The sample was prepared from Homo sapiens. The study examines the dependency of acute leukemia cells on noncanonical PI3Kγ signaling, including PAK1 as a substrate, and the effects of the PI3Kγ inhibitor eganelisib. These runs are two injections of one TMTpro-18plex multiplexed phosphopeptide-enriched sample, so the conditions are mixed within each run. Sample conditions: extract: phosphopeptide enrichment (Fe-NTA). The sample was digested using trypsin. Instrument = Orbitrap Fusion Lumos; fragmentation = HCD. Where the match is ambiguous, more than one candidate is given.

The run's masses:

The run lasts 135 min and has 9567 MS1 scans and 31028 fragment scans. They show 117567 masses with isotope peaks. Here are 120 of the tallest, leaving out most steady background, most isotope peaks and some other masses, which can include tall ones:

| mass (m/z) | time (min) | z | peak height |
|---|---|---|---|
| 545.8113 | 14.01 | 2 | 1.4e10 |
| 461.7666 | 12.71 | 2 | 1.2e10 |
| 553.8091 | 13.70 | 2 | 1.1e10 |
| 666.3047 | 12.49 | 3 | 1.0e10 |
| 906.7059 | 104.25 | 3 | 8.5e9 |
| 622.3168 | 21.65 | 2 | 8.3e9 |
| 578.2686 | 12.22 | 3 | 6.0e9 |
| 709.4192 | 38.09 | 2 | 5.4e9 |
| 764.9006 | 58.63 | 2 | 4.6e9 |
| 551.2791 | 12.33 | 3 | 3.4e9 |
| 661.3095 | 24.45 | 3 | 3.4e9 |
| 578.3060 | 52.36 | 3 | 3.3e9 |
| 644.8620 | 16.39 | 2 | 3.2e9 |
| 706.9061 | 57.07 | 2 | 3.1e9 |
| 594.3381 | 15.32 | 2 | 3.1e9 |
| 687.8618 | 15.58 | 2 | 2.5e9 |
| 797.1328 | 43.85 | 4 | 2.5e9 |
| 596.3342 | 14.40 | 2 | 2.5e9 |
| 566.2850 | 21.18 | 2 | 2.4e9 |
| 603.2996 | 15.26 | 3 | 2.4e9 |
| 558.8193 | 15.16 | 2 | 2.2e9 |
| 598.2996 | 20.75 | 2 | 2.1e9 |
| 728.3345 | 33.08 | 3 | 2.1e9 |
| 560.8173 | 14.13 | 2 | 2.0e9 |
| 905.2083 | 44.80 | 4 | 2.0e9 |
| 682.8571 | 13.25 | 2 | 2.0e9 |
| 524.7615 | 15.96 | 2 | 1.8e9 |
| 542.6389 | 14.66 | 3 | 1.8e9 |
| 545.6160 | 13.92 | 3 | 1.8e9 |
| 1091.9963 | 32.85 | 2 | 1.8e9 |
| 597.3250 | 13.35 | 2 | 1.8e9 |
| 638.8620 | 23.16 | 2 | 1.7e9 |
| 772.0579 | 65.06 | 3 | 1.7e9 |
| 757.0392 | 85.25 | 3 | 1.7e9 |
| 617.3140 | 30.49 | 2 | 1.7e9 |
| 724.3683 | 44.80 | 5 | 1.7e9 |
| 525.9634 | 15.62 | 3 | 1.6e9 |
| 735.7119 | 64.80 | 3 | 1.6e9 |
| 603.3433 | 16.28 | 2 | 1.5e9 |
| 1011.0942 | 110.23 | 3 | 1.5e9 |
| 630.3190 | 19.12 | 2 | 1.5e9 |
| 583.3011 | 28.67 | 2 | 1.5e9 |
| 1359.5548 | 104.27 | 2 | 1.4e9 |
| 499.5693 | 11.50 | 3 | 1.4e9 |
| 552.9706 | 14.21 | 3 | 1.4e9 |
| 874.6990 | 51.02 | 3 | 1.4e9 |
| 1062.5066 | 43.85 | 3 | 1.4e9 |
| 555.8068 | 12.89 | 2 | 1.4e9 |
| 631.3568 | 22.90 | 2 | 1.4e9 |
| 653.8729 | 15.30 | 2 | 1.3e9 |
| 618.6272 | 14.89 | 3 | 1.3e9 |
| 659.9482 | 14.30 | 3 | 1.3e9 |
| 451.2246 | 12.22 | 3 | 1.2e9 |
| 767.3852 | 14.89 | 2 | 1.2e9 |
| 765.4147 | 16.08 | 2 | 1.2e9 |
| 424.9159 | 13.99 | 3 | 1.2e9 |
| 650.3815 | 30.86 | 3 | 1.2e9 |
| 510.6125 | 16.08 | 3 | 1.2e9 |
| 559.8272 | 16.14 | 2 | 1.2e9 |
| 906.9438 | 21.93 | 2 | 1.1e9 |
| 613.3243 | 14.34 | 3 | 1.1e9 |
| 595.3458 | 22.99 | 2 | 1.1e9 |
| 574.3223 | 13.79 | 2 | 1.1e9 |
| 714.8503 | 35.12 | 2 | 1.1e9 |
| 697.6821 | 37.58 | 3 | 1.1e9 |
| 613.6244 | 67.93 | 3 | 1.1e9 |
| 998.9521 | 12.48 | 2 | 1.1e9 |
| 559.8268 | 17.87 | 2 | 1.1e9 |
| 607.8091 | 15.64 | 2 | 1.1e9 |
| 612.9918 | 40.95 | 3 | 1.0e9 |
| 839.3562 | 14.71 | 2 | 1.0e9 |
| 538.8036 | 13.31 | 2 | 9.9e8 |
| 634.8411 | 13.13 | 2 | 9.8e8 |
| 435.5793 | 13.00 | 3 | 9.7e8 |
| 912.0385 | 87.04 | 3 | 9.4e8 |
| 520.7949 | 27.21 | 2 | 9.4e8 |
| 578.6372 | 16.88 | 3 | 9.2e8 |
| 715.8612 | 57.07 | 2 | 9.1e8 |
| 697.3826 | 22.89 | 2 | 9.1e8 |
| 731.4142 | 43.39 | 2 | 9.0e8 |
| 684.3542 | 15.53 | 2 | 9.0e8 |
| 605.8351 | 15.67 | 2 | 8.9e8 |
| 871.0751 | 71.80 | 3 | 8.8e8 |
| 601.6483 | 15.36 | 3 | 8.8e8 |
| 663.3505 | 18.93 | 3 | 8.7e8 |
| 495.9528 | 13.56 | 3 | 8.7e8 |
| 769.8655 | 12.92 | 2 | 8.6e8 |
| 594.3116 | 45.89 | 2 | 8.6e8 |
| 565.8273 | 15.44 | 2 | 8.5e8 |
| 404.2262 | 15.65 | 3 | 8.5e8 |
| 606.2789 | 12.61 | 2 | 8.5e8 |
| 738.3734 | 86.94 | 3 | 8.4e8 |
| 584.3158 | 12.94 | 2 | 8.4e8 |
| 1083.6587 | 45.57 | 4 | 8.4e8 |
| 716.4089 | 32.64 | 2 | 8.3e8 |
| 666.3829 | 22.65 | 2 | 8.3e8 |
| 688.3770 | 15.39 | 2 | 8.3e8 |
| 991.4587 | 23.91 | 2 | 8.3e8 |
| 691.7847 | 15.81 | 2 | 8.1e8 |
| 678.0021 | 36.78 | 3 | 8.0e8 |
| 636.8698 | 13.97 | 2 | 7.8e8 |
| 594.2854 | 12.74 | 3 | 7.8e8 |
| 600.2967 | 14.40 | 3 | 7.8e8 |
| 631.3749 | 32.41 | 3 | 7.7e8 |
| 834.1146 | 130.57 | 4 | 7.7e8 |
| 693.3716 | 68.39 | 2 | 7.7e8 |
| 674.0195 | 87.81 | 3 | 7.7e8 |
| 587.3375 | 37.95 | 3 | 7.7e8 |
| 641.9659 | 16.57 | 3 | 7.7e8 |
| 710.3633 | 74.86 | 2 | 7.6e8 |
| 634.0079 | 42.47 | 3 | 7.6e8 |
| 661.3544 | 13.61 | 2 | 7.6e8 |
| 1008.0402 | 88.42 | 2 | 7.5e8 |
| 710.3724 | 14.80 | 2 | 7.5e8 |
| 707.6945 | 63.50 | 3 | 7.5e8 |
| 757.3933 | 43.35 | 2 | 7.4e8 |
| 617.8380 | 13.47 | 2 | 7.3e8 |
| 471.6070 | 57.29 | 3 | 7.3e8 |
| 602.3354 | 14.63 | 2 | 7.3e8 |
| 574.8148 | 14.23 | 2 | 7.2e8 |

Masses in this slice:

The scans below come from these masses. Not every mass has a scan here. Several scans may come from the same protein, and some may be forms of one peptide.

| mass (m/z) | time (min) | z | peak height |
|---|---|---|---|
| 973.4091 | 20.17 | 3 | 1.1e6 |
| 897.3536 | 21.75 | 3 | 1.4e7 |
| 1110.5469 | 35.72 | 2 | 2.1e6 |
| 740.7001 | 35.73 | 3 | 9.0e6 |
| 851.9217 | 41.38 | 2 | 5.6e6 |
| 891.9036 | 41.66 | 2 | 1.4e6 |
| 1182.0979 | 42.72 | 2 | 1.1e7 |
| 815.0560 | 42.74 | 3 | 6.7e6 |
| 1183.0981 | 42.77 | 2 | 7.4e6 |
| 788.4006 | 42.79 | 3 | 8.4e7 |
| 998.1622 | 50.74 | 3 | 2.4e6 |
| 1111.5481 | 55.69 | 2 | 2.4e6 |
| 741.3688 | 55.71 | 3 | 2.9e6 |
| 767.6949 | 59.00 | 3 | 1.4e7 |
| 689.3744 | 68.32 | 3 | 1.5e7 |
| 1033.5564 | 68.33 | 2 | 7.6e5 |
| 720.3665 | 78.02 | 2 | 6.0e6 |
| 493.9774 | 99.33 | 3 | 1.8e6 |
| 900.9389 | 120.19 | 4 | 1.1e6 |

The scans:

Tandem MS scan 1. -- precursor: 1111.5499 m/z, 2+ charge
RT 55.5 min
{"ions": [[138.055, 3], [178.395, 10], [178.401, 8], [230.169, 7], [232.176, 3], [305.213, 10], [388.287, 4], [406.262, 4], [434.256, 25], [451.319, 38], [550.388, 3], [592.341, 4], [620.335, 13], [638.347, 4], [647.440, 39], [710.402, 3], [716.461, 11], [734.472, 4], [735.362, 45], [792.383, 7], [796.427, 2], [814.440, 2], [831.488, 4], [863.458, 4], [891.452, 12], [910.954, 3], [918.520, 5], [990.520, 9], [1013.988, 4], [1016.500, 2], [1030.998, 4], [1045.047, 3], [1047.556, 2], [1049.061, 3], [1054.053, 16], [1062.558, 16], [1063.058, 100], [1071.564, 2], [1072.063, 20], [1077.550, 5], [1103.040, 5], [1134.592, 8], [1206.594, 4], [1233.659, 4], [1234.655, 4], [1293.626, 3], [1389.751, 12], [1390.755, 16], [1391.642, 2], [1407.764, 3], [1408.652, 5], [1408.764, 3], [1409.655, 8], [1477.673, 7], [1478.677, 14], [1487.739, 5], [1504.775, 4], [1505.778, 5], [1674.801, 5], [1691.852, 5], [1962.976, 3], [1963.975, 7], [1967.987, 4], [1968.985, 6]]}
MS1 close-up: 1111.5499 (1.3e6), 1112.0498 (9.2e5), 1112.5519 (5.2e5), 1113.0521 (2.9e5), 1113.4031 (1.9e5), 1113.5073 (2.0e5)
Assignments:
mz,ion
451.32,y1
550.39,y2
647.44,y3
734.47,y4
1016.50,y6
1487.74,y11
434.26,b1
620.34,b2
735.36,b3
792.38,b4
891.45,b5
990.52,b6
1077.55,b7
1206.59,b8
716.46,y4-H2O
831.49,y5-H2O
918.52,y6-H3PO4
1047.56,y7-H3PO4
1134.59,y8-H3PO4
1233.66,y9-H3PO4
1389.75,y11-H3PO4
1504.78,y12-H3PO4
1477.67,b11-H3PO4
406.26,a1
592.34,a2
863.46,a5
1062.56,prec-H3PO4 2+
1103.04,prec-NH3 2+
305.21,whole tag
1234.66,y9-H3PO4 M+1
1390.76,y11-H3PO4 M+1
1505.78,y12-H3PO4 M+1
Candidates: {"[+304.2071]-EWN[+0.9840]GVVSES[+79.9663]DSPVK[+304.2071]": "strong"}
From: DNA ligase 1 (LIG1, P18858)

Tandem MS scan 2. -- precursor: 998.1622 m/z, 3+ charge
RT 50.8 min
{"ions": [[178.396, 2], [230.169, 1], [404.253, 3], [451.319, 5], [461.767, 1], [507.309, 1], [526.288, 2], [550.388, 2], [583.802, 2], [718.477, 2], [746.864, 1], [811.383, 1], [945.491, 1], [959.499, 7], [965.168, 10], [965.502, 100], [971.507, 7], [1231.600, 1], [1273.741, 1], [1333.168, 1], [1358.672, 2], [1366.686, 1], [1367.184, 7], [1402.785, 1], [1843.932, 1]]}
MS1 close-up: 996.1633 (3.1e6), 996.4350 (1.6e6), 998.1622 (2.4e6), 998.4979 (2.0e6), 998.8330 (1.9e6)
Assignments:
mz,ion
451.32,y1
404.25,y4 2+
461.77,y5 2+
526.29,y6 2+
583.80,y7 2+
1273.74,b8
1402.79,b9
746.86,y10-H3PO4 2+
811.38,y11-H3PO4 2+
507.31,b6-H2O 2+
1843.93,b13-H3PO4
965.50,prec-H3PO4 3+
Candidates: {"[+304.2071]-RTIQEVLEEQS[+79.9663]EDEDREAK[+304.2071]": "strong"}
From: DNA ligase 1 (LIG1, P18858)

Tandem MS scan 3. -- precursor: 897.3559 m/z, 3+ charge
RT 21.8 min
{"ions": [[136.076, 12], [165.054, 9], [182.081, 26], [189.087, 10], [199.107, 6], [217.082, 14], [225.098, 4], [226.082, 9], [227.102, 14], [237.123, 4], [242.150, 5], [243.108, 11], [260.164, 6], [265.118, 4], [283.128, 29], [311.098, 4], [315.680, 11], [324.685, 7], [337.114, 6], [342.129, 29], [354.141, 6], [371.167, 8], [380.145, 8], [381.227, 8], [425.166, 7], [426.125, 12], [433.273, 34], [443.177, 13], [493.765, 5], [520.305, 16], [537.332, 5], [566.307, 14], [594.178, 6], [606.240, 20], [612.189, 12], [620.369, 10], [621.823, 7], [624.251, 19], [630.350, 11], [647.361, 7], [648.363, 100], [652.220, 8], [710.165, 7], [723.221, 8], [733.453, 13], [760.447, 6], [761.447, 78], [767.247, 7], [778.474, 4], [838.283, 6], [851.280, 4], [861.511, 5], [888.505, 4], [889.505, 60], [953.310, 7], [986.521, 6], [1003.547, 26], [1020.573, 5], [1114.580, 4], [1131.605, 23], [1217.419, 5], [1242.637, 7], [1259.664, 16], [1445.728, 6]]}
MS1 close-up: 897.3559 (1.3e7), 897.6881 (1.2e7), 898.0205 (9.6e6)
Assignments:
mz,ion
182.08,y1
283.13,y2
624.25,y5
433.27,b1
520.31,b2
648.36,b3
761.45,b4
889.51,b5
1003.55,b6
1131.61,b7
1259.66,b8
1445.73,b10
265.12,y2-H2O
380.15,y3-H2O
606.24,y5-H2O
630.35,b3-H2O
986.52,b6-NH3
1114.58,b7-NH3
1242.64,b8-NH3
620.37,a3
733.45,a4
861.51,a5
189.09,int. DT-CO
199.11,int. PE-CO
217.08,int. DT
227.10,int. PE
242.15,int. QI
243.11,int. QN
342.13,int. DPE
371.17,int. QNQ
443.18,int. PEDT
136.08,immonium Y
Candidates: {"[+304.2071]-QSQIQNQQGEDS[+79.9663]GS[+79.9663]DPEDTY": "very strong"}
From: DNA ligase 1 (LIG1, P18858)

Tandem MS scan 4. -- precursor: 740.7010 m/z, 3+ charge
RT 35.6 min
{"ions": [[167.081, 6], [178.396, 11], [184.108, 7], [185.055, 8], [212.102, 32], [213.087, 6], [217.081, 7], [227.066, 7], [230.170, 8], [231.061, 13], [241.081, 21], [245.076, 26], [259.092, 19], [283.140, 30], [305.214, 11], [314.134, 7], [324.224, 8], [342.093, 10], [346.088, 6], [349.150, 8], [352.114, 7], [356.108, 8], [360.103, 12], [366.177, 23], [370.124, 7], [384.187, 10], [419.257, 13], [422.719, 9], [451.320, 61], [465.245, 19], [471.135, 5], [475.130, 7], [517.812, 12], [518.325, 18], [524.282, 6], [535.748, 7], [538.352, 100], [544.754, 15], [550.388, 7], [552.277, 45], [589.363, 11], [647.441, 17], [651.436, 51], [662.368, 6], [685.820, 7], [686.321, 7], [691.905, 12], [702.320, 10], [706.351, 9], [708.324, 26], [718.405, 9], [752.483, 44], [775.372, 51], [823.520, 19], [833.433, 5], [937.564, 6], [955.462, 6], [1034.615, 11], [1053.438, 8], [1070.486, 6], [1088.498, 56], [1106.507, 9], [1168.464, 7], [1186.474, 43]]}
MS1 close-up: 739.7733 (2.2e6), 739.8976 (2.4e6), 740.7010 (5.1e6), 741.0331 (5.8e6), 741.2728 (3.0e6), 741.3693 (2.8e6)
Assignments:
mz,ion
451.32,y1
538.35,y2
651.44,y3
752.48,y4
823.52,y5
937.56,y6
1034.62,y7
517.81,y7 2+
465.25,b1
552.28,b2
706.35,b4
1186.47,b8
775.37,b5-H3PO4
1053.44,b7-H2O
1088.50,b8-H3PO4
1168.46,b8-H2O
524.28,a2
184.11,int. PN-CO
212.10,int. PN
213.09,int. DP
217.08,int. TD
283.14,int. PNA
314.13,int. PTD
384.19,int. PNAT
305.21,whole tag
Candidates: {"[+304.2071]-C[+57.0215]SPGS[+79.9663]PTDPNATLSK[+304.2071]": "very strong"}
From: Forkhead box protein J2 (FOXJ2, Q9P0K8)

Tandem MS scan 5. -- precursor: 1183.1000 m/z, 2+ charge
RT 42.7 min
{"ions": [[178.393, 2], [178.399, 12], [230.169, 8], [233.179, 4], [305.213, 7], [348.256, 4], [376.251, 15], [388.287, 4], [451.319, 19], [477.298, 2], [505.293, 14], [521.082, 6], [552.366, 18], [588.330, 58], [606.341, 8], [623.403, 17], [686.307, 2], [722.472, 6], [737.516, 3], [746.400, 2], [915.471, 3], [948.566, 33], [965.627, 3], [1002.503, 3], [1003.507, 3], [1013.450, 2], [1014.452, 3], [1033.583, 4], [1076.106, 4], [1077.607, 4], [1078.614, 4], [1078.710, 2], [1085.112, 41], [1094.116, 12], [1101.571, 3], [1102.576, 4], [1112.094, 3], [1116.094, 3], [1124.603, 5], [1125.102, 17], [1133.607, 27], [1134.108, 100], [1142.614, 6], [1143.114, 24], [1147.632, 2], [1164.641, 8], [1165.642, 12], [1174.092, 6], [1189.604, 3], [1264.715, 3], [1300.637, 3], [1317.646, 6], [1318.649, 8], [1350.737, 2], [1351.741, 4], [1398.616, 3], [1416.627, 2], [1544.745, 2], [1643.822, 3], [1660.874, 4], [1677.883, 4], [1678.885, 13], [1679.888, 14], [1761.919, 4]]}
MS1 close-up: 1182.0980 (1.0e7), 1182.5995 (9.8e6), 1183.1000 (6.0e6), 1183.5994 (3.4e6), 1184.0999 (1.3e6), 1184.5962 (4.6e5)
Assignments:
mz,ion
451.32,y1
552.37,y2
623.40,y3
722.47,y4
948.57,y6
1077.61,y7
1164.64,y8
1350.74,y10
1677.88,y13
376.25,b1
505.29,b2
686.31,b3
1013.45,b6
588.33,b3-H3PO4
915.47,b6-H3PO4
1002.50,b7-H3PO4
1101.57,b8-H3PO4
1317.65,b10-H3PO4
348.26,a1
477.30,a2
305.21,whole tag
1003.51,b7-H3PO4 M+1
1014.45,b6 M+1
1078.61,y7 M+1
1102.58,b8-H3PO4 M+1
1165.64,y8 M+1
1318.65,b10-H3PO4 M+1
1351.74,y10 M+1
1678.89,y13 M+1
1679.89,y13 M+2
Candidates: {"[+304.2071]-AET[+79.9663]PTESVSEPEVATK[+304.2071] at M+2": "very strong"}
From: DNA ligase 1 (LIG1, P18858)

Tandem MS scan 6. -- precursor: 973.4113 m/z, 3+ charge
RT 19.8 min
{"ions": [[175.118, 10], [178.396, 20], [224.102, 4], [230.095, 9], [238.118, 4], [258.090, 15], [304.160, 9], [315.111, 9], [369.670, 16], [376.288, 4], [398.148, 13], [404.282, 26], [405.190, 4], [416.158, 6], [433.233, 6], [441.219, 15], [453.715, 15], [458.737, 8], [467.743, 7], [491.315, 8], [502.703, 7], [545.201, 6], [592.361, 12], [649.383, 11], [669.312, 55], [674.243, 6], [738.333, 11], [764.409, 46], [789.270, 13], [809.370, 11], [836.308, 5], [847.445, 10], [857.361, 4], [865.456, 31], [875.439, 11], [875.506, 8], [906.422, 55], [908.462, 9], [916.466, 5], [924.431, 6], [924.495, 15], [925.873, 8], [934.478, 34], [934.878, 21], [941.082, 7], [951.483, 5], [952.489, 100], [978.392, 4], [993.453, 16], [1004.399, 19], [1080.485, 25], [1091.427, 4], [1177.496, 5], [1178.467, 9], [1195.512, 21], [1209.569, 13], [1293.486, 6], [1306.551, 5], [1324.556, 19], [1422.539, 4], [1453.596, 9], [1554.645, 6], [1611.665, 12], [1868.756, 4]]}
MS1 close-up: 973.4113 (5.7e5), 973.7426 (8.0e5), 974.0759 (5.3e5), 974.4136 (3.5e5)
Assignments:
mz,ion
175.12,y1
304.16,y2
441.22,y3
669.31,y5
836.31,y6
1004.40,y8
502.70,y8 2+
1091.43,y9
1178.47,y10
1293.49,y11
1422.54,y12
404.28,b1
491.32,b2
592.36,b3
649.38,b4
764.41,b5
865.46,b6
952.49,b7
1209.57,b9
738.33,y6-H3PO4
369.67,y6-H3PO4 2+
809.37,y7-H3PO4
405.19,y7-H3PO4 2+
906.42,y8-H3PO4
453.72,y8-H3PO4 2+
993.45,y9-H3PO4
1080.49,y10-H3PO4
1195.51,y11-H3PO4
1324.56,y12-H3PO4
1453.60,y13-H3PO4
1554.65,y14-H3PO4
1611.67,y15-H3PO4
1868.76,y17-H3PO4
934.88,y17-H3PO4 2+
978.39,y18-H3PO4 2+
847.45,b6-H2O
934.48,b7-H2O
376.29,a1
924.50,a7
230.10,int. PC[+57.0215]-CO
258.09,int. PC[+57.0215]
315.11,int. PC[+57.0215]G
398.15,int. MHE
416.16,int. PC[+57.0215]GT
545.20,int. PC[+57.0215]GTE
674.24,int. PC[+57.0215]GTEE
Candidates: {"[+304.2071]-VSTGDTSPC[+57.0215]GTEEDSSPAS[+79.9663]PMHER": "very strong"}
From: Uncharacterized protein KIAA0930 (KIAA0930, Q6ICG6)

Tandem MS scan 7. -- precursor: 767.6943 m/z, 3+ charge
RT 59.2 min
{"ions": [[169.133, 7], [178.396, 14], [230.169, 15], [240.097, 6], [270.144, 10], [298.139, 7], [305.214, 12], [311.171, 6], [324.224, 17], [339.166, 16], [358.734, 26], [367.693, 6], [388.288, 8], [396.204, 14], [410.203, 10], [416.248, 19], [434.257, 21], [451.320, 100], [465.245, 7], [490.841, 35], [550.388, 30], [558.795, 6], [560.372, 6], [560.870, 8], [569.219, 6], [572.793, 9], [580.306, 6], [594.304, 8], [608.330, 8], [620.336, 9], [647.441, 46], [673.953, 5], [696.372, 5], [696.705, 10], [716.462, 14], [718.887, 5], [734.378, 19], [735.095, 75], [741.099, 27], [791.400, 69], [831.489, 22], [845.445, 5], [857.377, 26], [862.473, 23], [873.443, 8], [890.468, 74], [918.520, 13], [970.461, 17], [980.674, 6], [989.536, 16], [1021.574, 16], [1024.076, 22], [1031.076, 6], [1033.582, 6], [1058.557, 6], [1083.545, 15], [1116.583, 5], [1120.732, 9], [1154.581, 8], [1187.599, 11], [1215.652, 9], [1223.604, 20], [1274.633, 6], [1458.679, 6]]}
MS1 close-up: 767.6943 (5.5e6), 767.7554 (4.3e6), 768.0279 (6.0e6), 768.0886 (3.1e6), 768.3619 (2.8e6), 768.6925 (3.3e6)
Relative to scan 1, this peptide measures about 78.98 Da heavier. The peaks in common include scan 1's b1, b2, y1, y2 and y3.
Assignments:
mz,ion
451.32,y1
550.39,y2
647.44,y3
324.22,y3 2+
434.26,b1
620.34,b2
734.38,b3
791.40,b4
890.47,b5
989.54,b6
716.46,y4-H3PO4
358.73,y4-H3PO4 2+
831.49,y5-H3PO4
416.25,y5-H3PO4 2+
918.52,y6-H3PO4
873.44,b5-NH3
1058.56,b7-H3PO4
1187.60,b8-H3PO4
1274.63,b9-H3PO4
862.47,a5
305.21,whole tag
Candidates: {"[+304.2071]-EWNGVVS[+79.9663]ESDS[+79.9663]PVK[+304.2071]": "very strong"}
From: DNA ligase 1 (LIG1, P18858)

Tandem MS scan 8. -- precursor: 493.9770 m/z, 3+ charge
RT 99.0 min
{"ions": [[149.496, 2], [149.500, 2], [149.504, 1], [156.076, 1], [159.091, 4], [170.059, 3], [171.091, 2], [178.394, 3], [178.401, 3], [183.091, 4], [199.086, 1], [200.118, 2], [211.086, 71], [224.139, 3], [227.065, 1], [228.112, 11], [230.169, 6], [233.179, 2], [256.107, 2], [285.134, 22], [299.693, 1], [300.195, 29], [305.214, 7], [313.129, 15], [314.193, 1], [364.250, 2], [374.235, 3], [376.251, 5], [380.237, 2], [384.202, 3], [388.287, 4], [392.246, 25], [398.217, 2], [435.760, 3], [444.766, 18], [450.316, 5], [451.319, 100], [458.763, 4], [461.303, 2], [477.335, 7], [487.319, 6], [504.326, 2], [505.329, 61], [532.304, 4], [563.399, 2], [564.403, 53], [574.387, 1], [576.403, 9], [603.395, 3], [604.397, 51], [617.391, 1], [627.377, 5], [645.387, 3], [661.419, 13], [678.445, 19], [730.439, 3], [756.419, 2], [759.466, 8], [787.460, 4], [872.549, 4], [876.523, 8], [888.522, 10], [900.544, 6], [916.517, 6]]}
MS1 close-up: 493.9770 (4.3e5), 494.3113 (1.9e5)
Assignments:
mz,ion
451.32,y1
564.40,y2
876.52,y5
392.25,b1
505.33,b2
604.40,b3
661.42,b4
730.44,b5
916.52,b6
487.32,b2-H2O
364.25,a1
477.34,a2
576.40,a3
888.52,a6
228.11,int. S[-18.0106]W-CO
256.11,int. S[-18.0106]W
313.13,int. GS[-18.0106]W
159.09,immonium W
305.21,whole tag
Candidates: {"[+304.2071]-SLVGS[-18.0106]WLK[+304.2071]": "strong"}
From: Uncharacterized protein KIAA0930 (KIAA0930, Q6ICG6)

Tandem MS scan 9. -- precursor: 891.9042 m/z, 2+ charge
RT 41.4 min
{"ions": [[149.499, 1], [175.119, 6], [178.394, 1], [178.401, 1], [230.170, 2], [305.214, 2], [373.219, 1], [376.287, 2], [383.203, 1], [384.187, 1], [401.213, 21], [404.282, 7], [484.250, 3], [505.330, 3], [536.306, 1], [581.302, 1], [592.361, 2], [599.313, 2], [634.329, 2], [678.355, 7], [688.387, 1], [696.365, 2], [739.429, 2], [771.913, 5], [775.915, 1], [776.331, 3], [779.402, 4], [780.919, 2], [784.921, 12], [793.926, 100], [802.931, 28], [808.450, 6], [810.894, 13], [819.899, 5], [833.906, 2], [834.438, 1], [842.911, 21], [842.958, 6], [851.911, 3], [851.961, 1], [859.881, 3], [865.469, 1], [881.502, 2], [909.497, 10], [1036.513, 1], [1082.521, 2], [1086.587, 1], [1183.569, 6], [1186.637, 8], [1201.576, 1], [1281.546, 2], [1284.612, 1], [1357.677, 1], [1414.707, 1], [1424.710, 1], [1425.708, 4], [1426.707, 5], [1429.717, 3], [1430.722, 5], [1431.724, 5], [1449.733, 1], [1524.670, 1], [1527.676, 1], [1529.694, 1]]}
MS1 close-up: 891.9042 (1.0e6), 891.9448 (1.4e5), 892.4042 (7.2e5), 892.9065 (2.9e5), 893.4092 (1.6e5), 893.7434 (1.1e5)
Assignments:
mz,ion
175.12,y1
401.21,y3
776.33,y6
404.28,b1
505.33,b2
592.36,b3
739.43,b4
1201.58,b8
383.20,y3-H2O
384.19,y3-NH3
484.25,y4-H3PO4
581.30,y5-H3PO4
678.36,y6-H3PO4
779.40,y7-H3PO4
1281.55,y11-H3PO4
808.45,b5-H3PO4
909.50,b6-H3PO4
1183.57,b8-H2O
1284.61,b9-H3PO4
376.29,a1
842.91,prec-H3PO4 2+
305.21,whole tag
Candidates: {"[+304.2071]-VTSFS[+79.9663]TPPT[+79.9663]PER": "strong"}
From: Uncharacterized protein KIAA0930 (KIAA0930, Q6ICG6)

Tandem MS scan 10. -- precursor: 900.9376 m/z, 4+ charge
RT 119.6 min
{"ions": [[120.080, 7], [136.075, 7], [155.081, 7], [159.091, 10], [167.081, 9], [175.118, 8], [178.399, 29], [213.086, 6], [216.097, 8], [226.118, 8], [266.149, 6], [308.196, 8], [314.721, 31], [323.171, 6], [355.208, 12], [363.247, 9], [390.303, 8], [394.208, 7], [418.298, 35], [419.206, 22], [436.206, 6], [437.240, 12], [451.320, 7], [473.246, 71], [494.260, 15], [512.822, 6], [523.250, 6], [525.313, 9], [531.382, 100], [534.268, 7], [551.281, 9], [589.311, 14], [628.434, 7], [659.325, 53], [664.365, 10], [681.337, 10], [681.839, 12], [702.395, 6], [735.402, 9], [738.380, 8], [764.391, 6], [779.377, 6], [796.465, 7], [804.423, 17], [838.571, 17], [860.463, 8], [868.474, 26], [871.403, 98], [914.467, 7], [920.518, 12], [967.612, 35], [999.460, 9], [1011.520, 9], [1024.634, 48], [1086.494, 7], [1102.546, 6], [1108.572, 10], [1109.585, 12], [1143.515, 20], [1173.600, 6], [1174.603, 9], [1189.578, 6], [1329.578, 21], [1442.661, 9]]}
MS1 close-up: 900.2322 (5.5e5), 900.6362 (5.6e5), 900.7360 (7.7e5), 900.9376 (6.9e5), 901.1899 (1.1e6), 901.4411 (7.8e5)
Assignments:
mz,ion
175.12,y1
473.25,y5
659.33,y6
871.40,y8
436.21,y8 2+
999.46,y9
1086.49,y10
1143.52,y11
1329.58,y13
1442.66,y14
418.30,b1
531.38,b2
628.43,b3
838.57,b5
967.61,b6
1024.63,b7
390.30,a1
155.08,int. GP
213.09,int. PD
216.10,int. SQ
226.12,int. QP
266.15,int. PPA
308.20,int. LPP
323.17,int. GPPA
394.21,int. PPAQ
437.24,int. PPLE
494.26,int. PPLEG
159.09,immonium W
Candidates: {"[+304.2071]-ILPPLEGPPAQAS[+79.9663]PSSTMLGEGSQPDWPGGSR": "weak", "[+304.2071]-ILPPLEGPPAQASPS[+79.9663]STMLGEGSQPDWPGGSR": "very weak", "[+304.2071]-ILPPLEGPPAQASPSS[+79.9663]TMLGEGSQPDWPGGSR": "very weak"}
Positional isomers that this scan does not fully resolve.
From: E3 ubiquitin-protein ligase Jade-2 (JADE2, Q9NQC1)

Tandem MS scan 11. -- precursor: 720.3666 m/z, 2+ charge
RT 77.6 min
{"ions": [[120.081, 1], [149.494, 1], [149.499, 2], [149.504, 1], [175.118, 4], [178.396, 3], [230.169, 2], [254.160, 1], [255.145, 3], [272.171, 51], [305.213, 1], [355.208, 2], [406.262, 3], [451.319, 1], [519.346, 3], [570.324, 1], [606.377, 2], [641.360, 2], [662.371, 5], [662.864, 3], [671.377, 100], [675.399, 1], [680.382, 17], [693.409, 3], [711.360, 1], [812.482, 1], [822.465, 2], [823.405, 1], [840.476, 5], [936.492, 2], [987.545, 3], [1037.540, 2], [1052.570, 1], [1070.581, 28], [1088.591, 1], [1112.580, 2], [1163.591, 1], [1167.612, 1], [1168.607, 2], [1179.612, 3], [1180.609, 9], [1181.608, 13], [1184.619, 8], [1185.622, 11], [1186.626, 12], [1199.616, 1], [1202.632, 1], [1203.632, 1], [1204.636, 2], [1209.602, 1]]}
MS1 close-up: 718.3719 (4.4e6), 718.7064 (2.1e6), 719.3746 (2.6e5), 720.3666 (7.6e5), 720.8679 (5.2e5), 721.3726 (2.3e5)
Assignments:
mz,ion
175.12,y1
272.17,y2
406.26,b1
519.35,b2
606.38,b3
693.41,b4
840.48,b5
987.55,b6
254.16,y2-H2O
255.15,y2-NH3
355.21,y3-H3PO4
823.41,y7-H3PO4
936.49,y8-H3PO4
675.40,b4-H2O
822.47,b5-H2O
1070.58,b7-H3PO4
812.48,a5
671.38,prec-H3PO4 2+
711.36,prec-H2O 2+
120.08,immonium F
305.21,whole tag
Candidates: {"[+304.2071]-TLSSFFT[+79.9663]PR": "very strong"}
From: DNA ligase 1 (LIG1, P18858)

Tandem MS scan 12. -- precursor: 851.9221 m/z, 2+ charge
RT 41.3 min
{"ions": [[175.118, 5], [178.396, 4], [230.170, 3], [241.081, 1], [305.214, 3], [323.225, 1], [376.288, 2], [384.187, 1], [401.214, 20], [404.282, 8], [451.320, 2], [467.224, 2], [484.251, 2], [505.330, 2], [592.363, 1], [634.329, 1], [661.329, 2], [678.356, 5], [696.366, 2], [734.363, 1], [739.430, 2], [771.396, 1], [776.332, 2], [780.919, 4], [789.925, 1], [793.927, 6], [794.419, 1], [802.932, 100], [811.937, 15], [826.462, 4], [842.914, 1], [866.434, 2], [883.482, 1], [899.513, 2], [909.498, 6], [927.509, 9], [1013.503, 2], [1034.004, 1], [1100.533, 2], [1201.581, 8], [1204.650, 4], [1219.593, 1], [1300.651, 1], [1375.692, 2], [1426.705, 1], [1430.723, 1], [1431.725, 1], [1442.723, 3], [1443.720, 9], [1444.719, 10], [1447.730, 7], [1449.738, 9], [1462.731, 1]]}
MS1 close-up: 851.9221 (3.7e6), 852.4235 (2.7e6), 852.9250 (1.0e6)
Relative to scan 9, the neutral mass is about 79.96 Da lighter. The peaks in common include that scan's b1, b2, b3, b4, y1, y3 and y6.
Assignments:
mz,ion
175.12,y1
401.21,y3
776.33,y6
404.28,b1
505.33,b2
592.36,b3
739.43,b4
826.46,b5
927.51,b6
384.19,y3-NH3
484.25,y4-H3PO4
678.36,y6-H3PO4
866.43,y8-H3PO4
1013.50,y9-H3PO4
1100.53,y10-H3PO4
1201.58,y11-H3PO4
909.50,b6-H2O
1204.65,b9-H3PO4
376.29,a1
899.51,a6
802.93,prec-H3PO4 2+
842.91,prec-H2O 2+
305.21,whole tag
Candidates: {"[+304.2071]-VTSFSTPPT[+79.9663]PER": "very strong"}
From: Uncharacterized protein KIAA0930 (KIAA0930, Q6ICG6)

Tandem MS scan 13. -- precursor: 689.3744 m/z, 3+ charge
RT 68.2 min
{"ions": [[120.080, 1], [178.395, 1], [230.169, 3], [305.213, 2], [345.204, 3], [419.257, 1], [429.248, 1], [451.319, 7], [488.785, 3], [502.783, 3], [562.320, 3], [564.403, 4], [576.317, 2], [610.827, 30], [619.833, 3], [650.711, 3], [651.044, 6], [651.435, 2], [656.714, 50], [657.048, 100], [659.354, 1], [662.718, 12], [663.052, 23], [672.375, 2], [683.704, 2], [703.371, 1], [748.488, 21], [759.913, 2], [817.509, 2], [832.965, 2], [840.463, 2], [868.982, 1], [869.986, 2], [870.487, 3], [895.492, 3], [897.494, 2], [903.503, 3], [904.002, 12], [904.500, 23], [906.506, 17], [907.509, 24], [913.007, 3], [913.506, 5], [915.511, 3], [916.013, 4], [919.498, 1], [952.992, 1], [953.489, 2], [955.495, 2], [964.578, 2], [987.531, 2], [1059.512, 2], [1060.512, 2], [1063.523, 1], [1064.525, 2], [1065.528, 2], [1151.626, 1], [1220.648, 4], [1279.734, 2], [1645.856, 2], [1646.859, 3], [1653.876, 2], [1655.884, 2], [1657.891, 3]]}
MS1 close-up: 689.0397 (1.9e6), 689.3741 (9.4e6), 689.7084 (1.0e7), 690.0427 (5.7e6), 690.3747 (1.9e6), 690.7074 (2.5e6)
Assignments:
mz,ion
451.32,y1
564.40,y2
651.44,y3
748.49,y4
419.26,b1
345.20,b3 2+
429.25,b5 2+
502.78,b6 2+
1151.63,b7
576.32,b7 2+
817.51,y5-H3PO4
964.58,y6-H3PO4
1279.73,y9-H3PO4
672.38,b3-NH3
840.46,b5-NH3
987.53,b6-NH3
1220.65,b8-H3PO4
610.83,b8-H3PO4 2+
659.35,b9-H3PO4 2+
656.71,prec-H3PO4 3+
683.70,prec-NH3 3+
120.08,immonium F
305.21,whole tag
657.05,prec-H3PO4 3+ M+1
Candidates: {"[+304.2071]-NNRPAFFS[+79.9663]PSLK[+304.2071]": "very strong"}
From: Uncharacterized protein KIAA0930 (KIAA0930, Q6ICG6)

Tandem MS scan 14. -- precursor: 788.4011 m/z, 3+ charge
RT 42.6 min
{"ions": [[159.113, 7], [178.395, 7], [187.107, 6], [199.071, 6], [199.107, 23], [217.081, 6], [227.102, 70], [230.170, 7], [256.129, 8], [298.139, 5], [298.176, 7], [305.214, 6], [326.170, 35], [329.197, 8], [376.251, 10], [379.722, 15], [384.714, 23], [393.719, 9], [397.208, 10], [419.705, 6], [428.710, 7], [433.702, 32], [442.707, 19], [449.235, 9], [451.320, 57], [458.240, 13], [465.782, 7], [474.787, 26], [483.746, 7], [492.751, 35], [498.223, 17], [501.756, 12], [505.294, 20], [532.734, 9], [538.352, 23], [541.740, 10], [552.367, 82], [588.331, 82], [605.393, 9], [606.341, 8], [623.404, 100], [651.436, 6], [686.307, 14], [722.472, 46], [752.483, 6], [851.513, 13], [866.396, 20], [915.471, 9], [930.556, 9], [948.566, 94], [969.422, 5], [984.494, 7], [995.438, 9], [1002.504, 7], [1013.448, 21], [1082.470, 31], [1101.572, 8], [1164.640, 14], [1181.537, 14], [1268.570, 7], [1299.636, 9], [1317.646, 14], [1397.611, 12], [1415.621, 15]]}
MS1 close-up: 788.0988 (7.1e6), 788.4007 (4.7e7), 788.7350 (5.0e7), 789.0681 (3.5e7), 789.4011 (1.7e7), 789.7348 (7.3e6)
Assignments:
mz,ion
451.32,y1
552.37,y2
623.40,y3
722.47,y4
851.51,y5
948.57,y6
474.79,y6 2+
1164.64,y8
376.25,b1
505.29,b2
686.31,b3
1013.45,b6
1415.62,b10
605.39,y3-H2O
930.56,y6-H2O
465.78,y6-H2O 2+
588.33,b3-H3PO4
866.40,b5-H2O
915.47,b6-H3PO4
995.44,b6-H2O
1002.50,b7-H3PO4
1082.47,b7-H2O
1101.57,b8-H3PO4
1181.54,b8-H2O
1268.57,b9-H2O
1317.65,b10-H3PO4
1397.61,b10-H2O
159.11,int. SV-CO
187.11,int. SV
199.07,int. ES-H2O
199.11,int. PT
217.08,int. ES
227.10,int. EP
326.17,int. PEV
397.21,int. PEVA
305.21,whole tag
Candidates: {"[+304.2071]-AET[+79.9663]PTESVSEPEVATK[+304.2071]": "very strong"}
From: DNA ligase 1 (LIG1, P18858)

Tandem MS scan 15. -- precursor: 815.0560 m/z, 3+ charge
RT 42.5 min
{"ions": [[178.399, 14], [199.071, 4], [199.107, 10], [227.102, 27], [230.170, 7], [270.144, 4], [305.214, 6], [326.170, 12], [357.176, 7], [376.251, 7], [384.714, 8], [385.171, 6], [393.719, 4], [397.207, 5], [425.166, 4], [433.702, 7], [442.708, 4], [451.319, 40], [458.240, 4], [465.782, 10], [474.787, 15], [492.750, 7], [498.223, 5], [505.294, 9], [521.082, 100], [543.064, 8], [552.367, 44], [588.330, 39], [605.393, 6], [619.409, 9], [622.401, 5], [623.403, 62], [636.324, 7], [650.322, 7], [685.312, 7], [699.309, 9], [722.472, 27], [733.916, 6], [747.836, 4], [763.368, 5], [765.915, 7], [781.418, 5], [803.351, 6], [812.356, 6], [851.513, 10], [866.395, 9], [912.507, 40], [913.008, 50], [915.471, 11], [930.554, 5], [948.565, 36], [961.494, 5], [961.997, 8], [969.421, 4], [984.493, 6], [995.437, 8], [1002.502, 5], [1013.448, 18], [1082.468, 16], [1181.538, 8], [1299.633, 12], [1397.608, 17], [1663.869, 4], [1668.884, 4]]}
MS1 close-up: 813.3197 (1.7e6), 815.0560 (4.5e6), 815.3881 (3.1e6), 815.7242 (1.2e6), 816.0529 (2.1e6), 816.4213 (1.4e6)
Against scan 14, the neutral mass is about 79.96 Da heavier. The peaks in common include that scan's b6, y1, y2, y3, y4, y5, y6 and y6 2+.
Assignments:
mz,ion
451.32,y1
552.37,y2
623.40,y3
722.47,y4
851.51,y5
948.57,y6
474.79,y6 2+
376.25,b1
505.29,b2
1013.45,b6
605.39,y3-H2O
930.55,y6-H2O
465.78,y6-H2O 2+
588.33,b3-H3PO4
866.40,b5-H2O
915.47,b6-H3PO4
995.44,b6-H2O
1002.50,b7-H3PO4
1082.47,b7-H2O
1181.54,b8-H2O
1397.61,b10-H3PO4
199.11,int. PT
227.10,int. EP
326.17,int. PEV
397.21,int. PEVA
305.21,whole tag
Candidates: {"[+304.2071]-AET[+79.9663]PTESVS[+79.9663]EPEVATK[+304.2071]": "moderate", "[+304.2071]-AET[+79.9663]PTES[+79.9663]VSEPEVATK[+304.2071]": "very weak"}
Positional isomers that this scan does not fully resolve.
From: DNA ligase 1 (LIG1, P18858)

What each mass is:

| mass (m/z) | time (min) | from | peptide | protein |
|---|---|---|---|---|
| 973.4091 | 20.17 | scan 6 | [+304.2071]-VSTGDTSPC[+57.0215]GTEEDSSPAS[+79.9663]PMHER | KIAA0930 |
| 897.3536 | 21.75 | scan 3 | [+304.2071]-QSQIQNQQGEDS[+79.9663]GS[+79.9663]DPEDTY | LIG1 |
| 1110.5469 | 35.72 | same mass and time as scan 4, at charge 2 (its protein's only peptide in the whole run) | [+304.2071]-C[+57.0215]SPGS[+79.9663]PTDPNATLSK[+304.2071] | FOXJ2 (rests on one peptide) |
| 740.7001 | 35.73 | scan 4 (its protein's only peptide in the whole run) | [+304.2071]-C[+57.0215]SPGS[+79.9663]PTDPNATLSK[+304.2071] | FOXJ2 (rests on one peptide) |
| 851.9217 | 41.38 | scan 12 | [+304.2071]-VTSFSTPPT[+79.9663]PER | KIAA0930 |
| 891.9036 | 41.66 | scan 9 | [+304.2071]-VTSFS[+79.9663]TPPT[+79.9663]PER | KIAA0930 |
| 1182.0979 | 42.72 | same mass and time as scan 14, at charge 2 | [+304.2071]-AET[+79.9663]PTESVSEPEVATK[+304.2071] | LIG1 |
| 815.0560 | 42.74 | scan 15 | [+304.2071]-AET[+79.9663]PTESVS[+79.9663]EPEVATK[+304.2071] (site uncertain) | LIG1 |
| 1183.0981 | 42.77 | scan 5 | [+304.2071]-AET[+79.9663]PTESVSEPEVATK[+304.2071] at M+2 | LIG1 |
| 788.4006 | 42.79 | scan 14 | [+304.2071]-AET[+79.9663]PTESVSEPEVATK[+304.2071] | LIG1 |
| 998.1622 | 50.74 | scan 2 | [+304.2071]-RTIQEVLEEQS[+79.9663]EDEDREAK[+304.2071] | LIG1 |
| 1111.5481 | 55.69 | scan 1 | [+304.2071]-EWN[+0.9840]GVVSES[+79.9663]DSPVK[+304.2071] | LIG1 |
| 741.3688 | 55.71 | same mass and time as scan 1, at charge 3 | [+304.2071]-EWN[+0.9840]GVVSES[+79.9663]DSPVK[+304.2071] | LIG1 |
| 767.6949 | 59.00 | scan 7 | [+304.2071]-EWNGVVS[+79.9663]ESDS[+79.9663]PVK[+304.2071] | LIG1 |
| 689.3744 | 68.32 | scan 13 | [+304.2071]-NNRPAFFS[+79.9663]PSLK[+304.2071] | KIAA0930 |
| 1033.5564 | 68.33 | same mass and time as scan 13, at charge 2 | [+304.2071]-NNRPAFFS[+79.9663]PSLK[+304.2071] | KIAA0930 |
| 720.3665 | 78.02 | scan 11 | [+304.2071]-TLSSFFT[+79.9663]PR | LIG1 |
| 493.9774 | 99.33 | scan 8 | [+304.2071]-SLVGS[-18.0106]WLK[+304.2071] | KIAA0930 |
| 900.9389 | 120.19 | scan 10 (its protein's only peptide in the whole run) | [+304.2071]-ILPPLEGPPAQAS[+79.9663]PSSTMLGEGSQPDWPGGSR (site uncertain) | JADE2 (rests on one peptide) |

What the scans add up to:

- Scans 1, 2, 3, 5, 7, 11, 14 and 15: 5 peptides of DNA ligase 1 (LIG1, P18858). These scans cover residues 41-54, 131-149, 193-208, 227-235 and 900-919 of its 919 residues.
- Scans 6, 8, 9, 12 and 13: 4 peptides of Uncharacterized protein KIAA0930 (KIAA0930, Q6ICG6). These scans cover residues 261-308 and 358-365 of its 404 residues.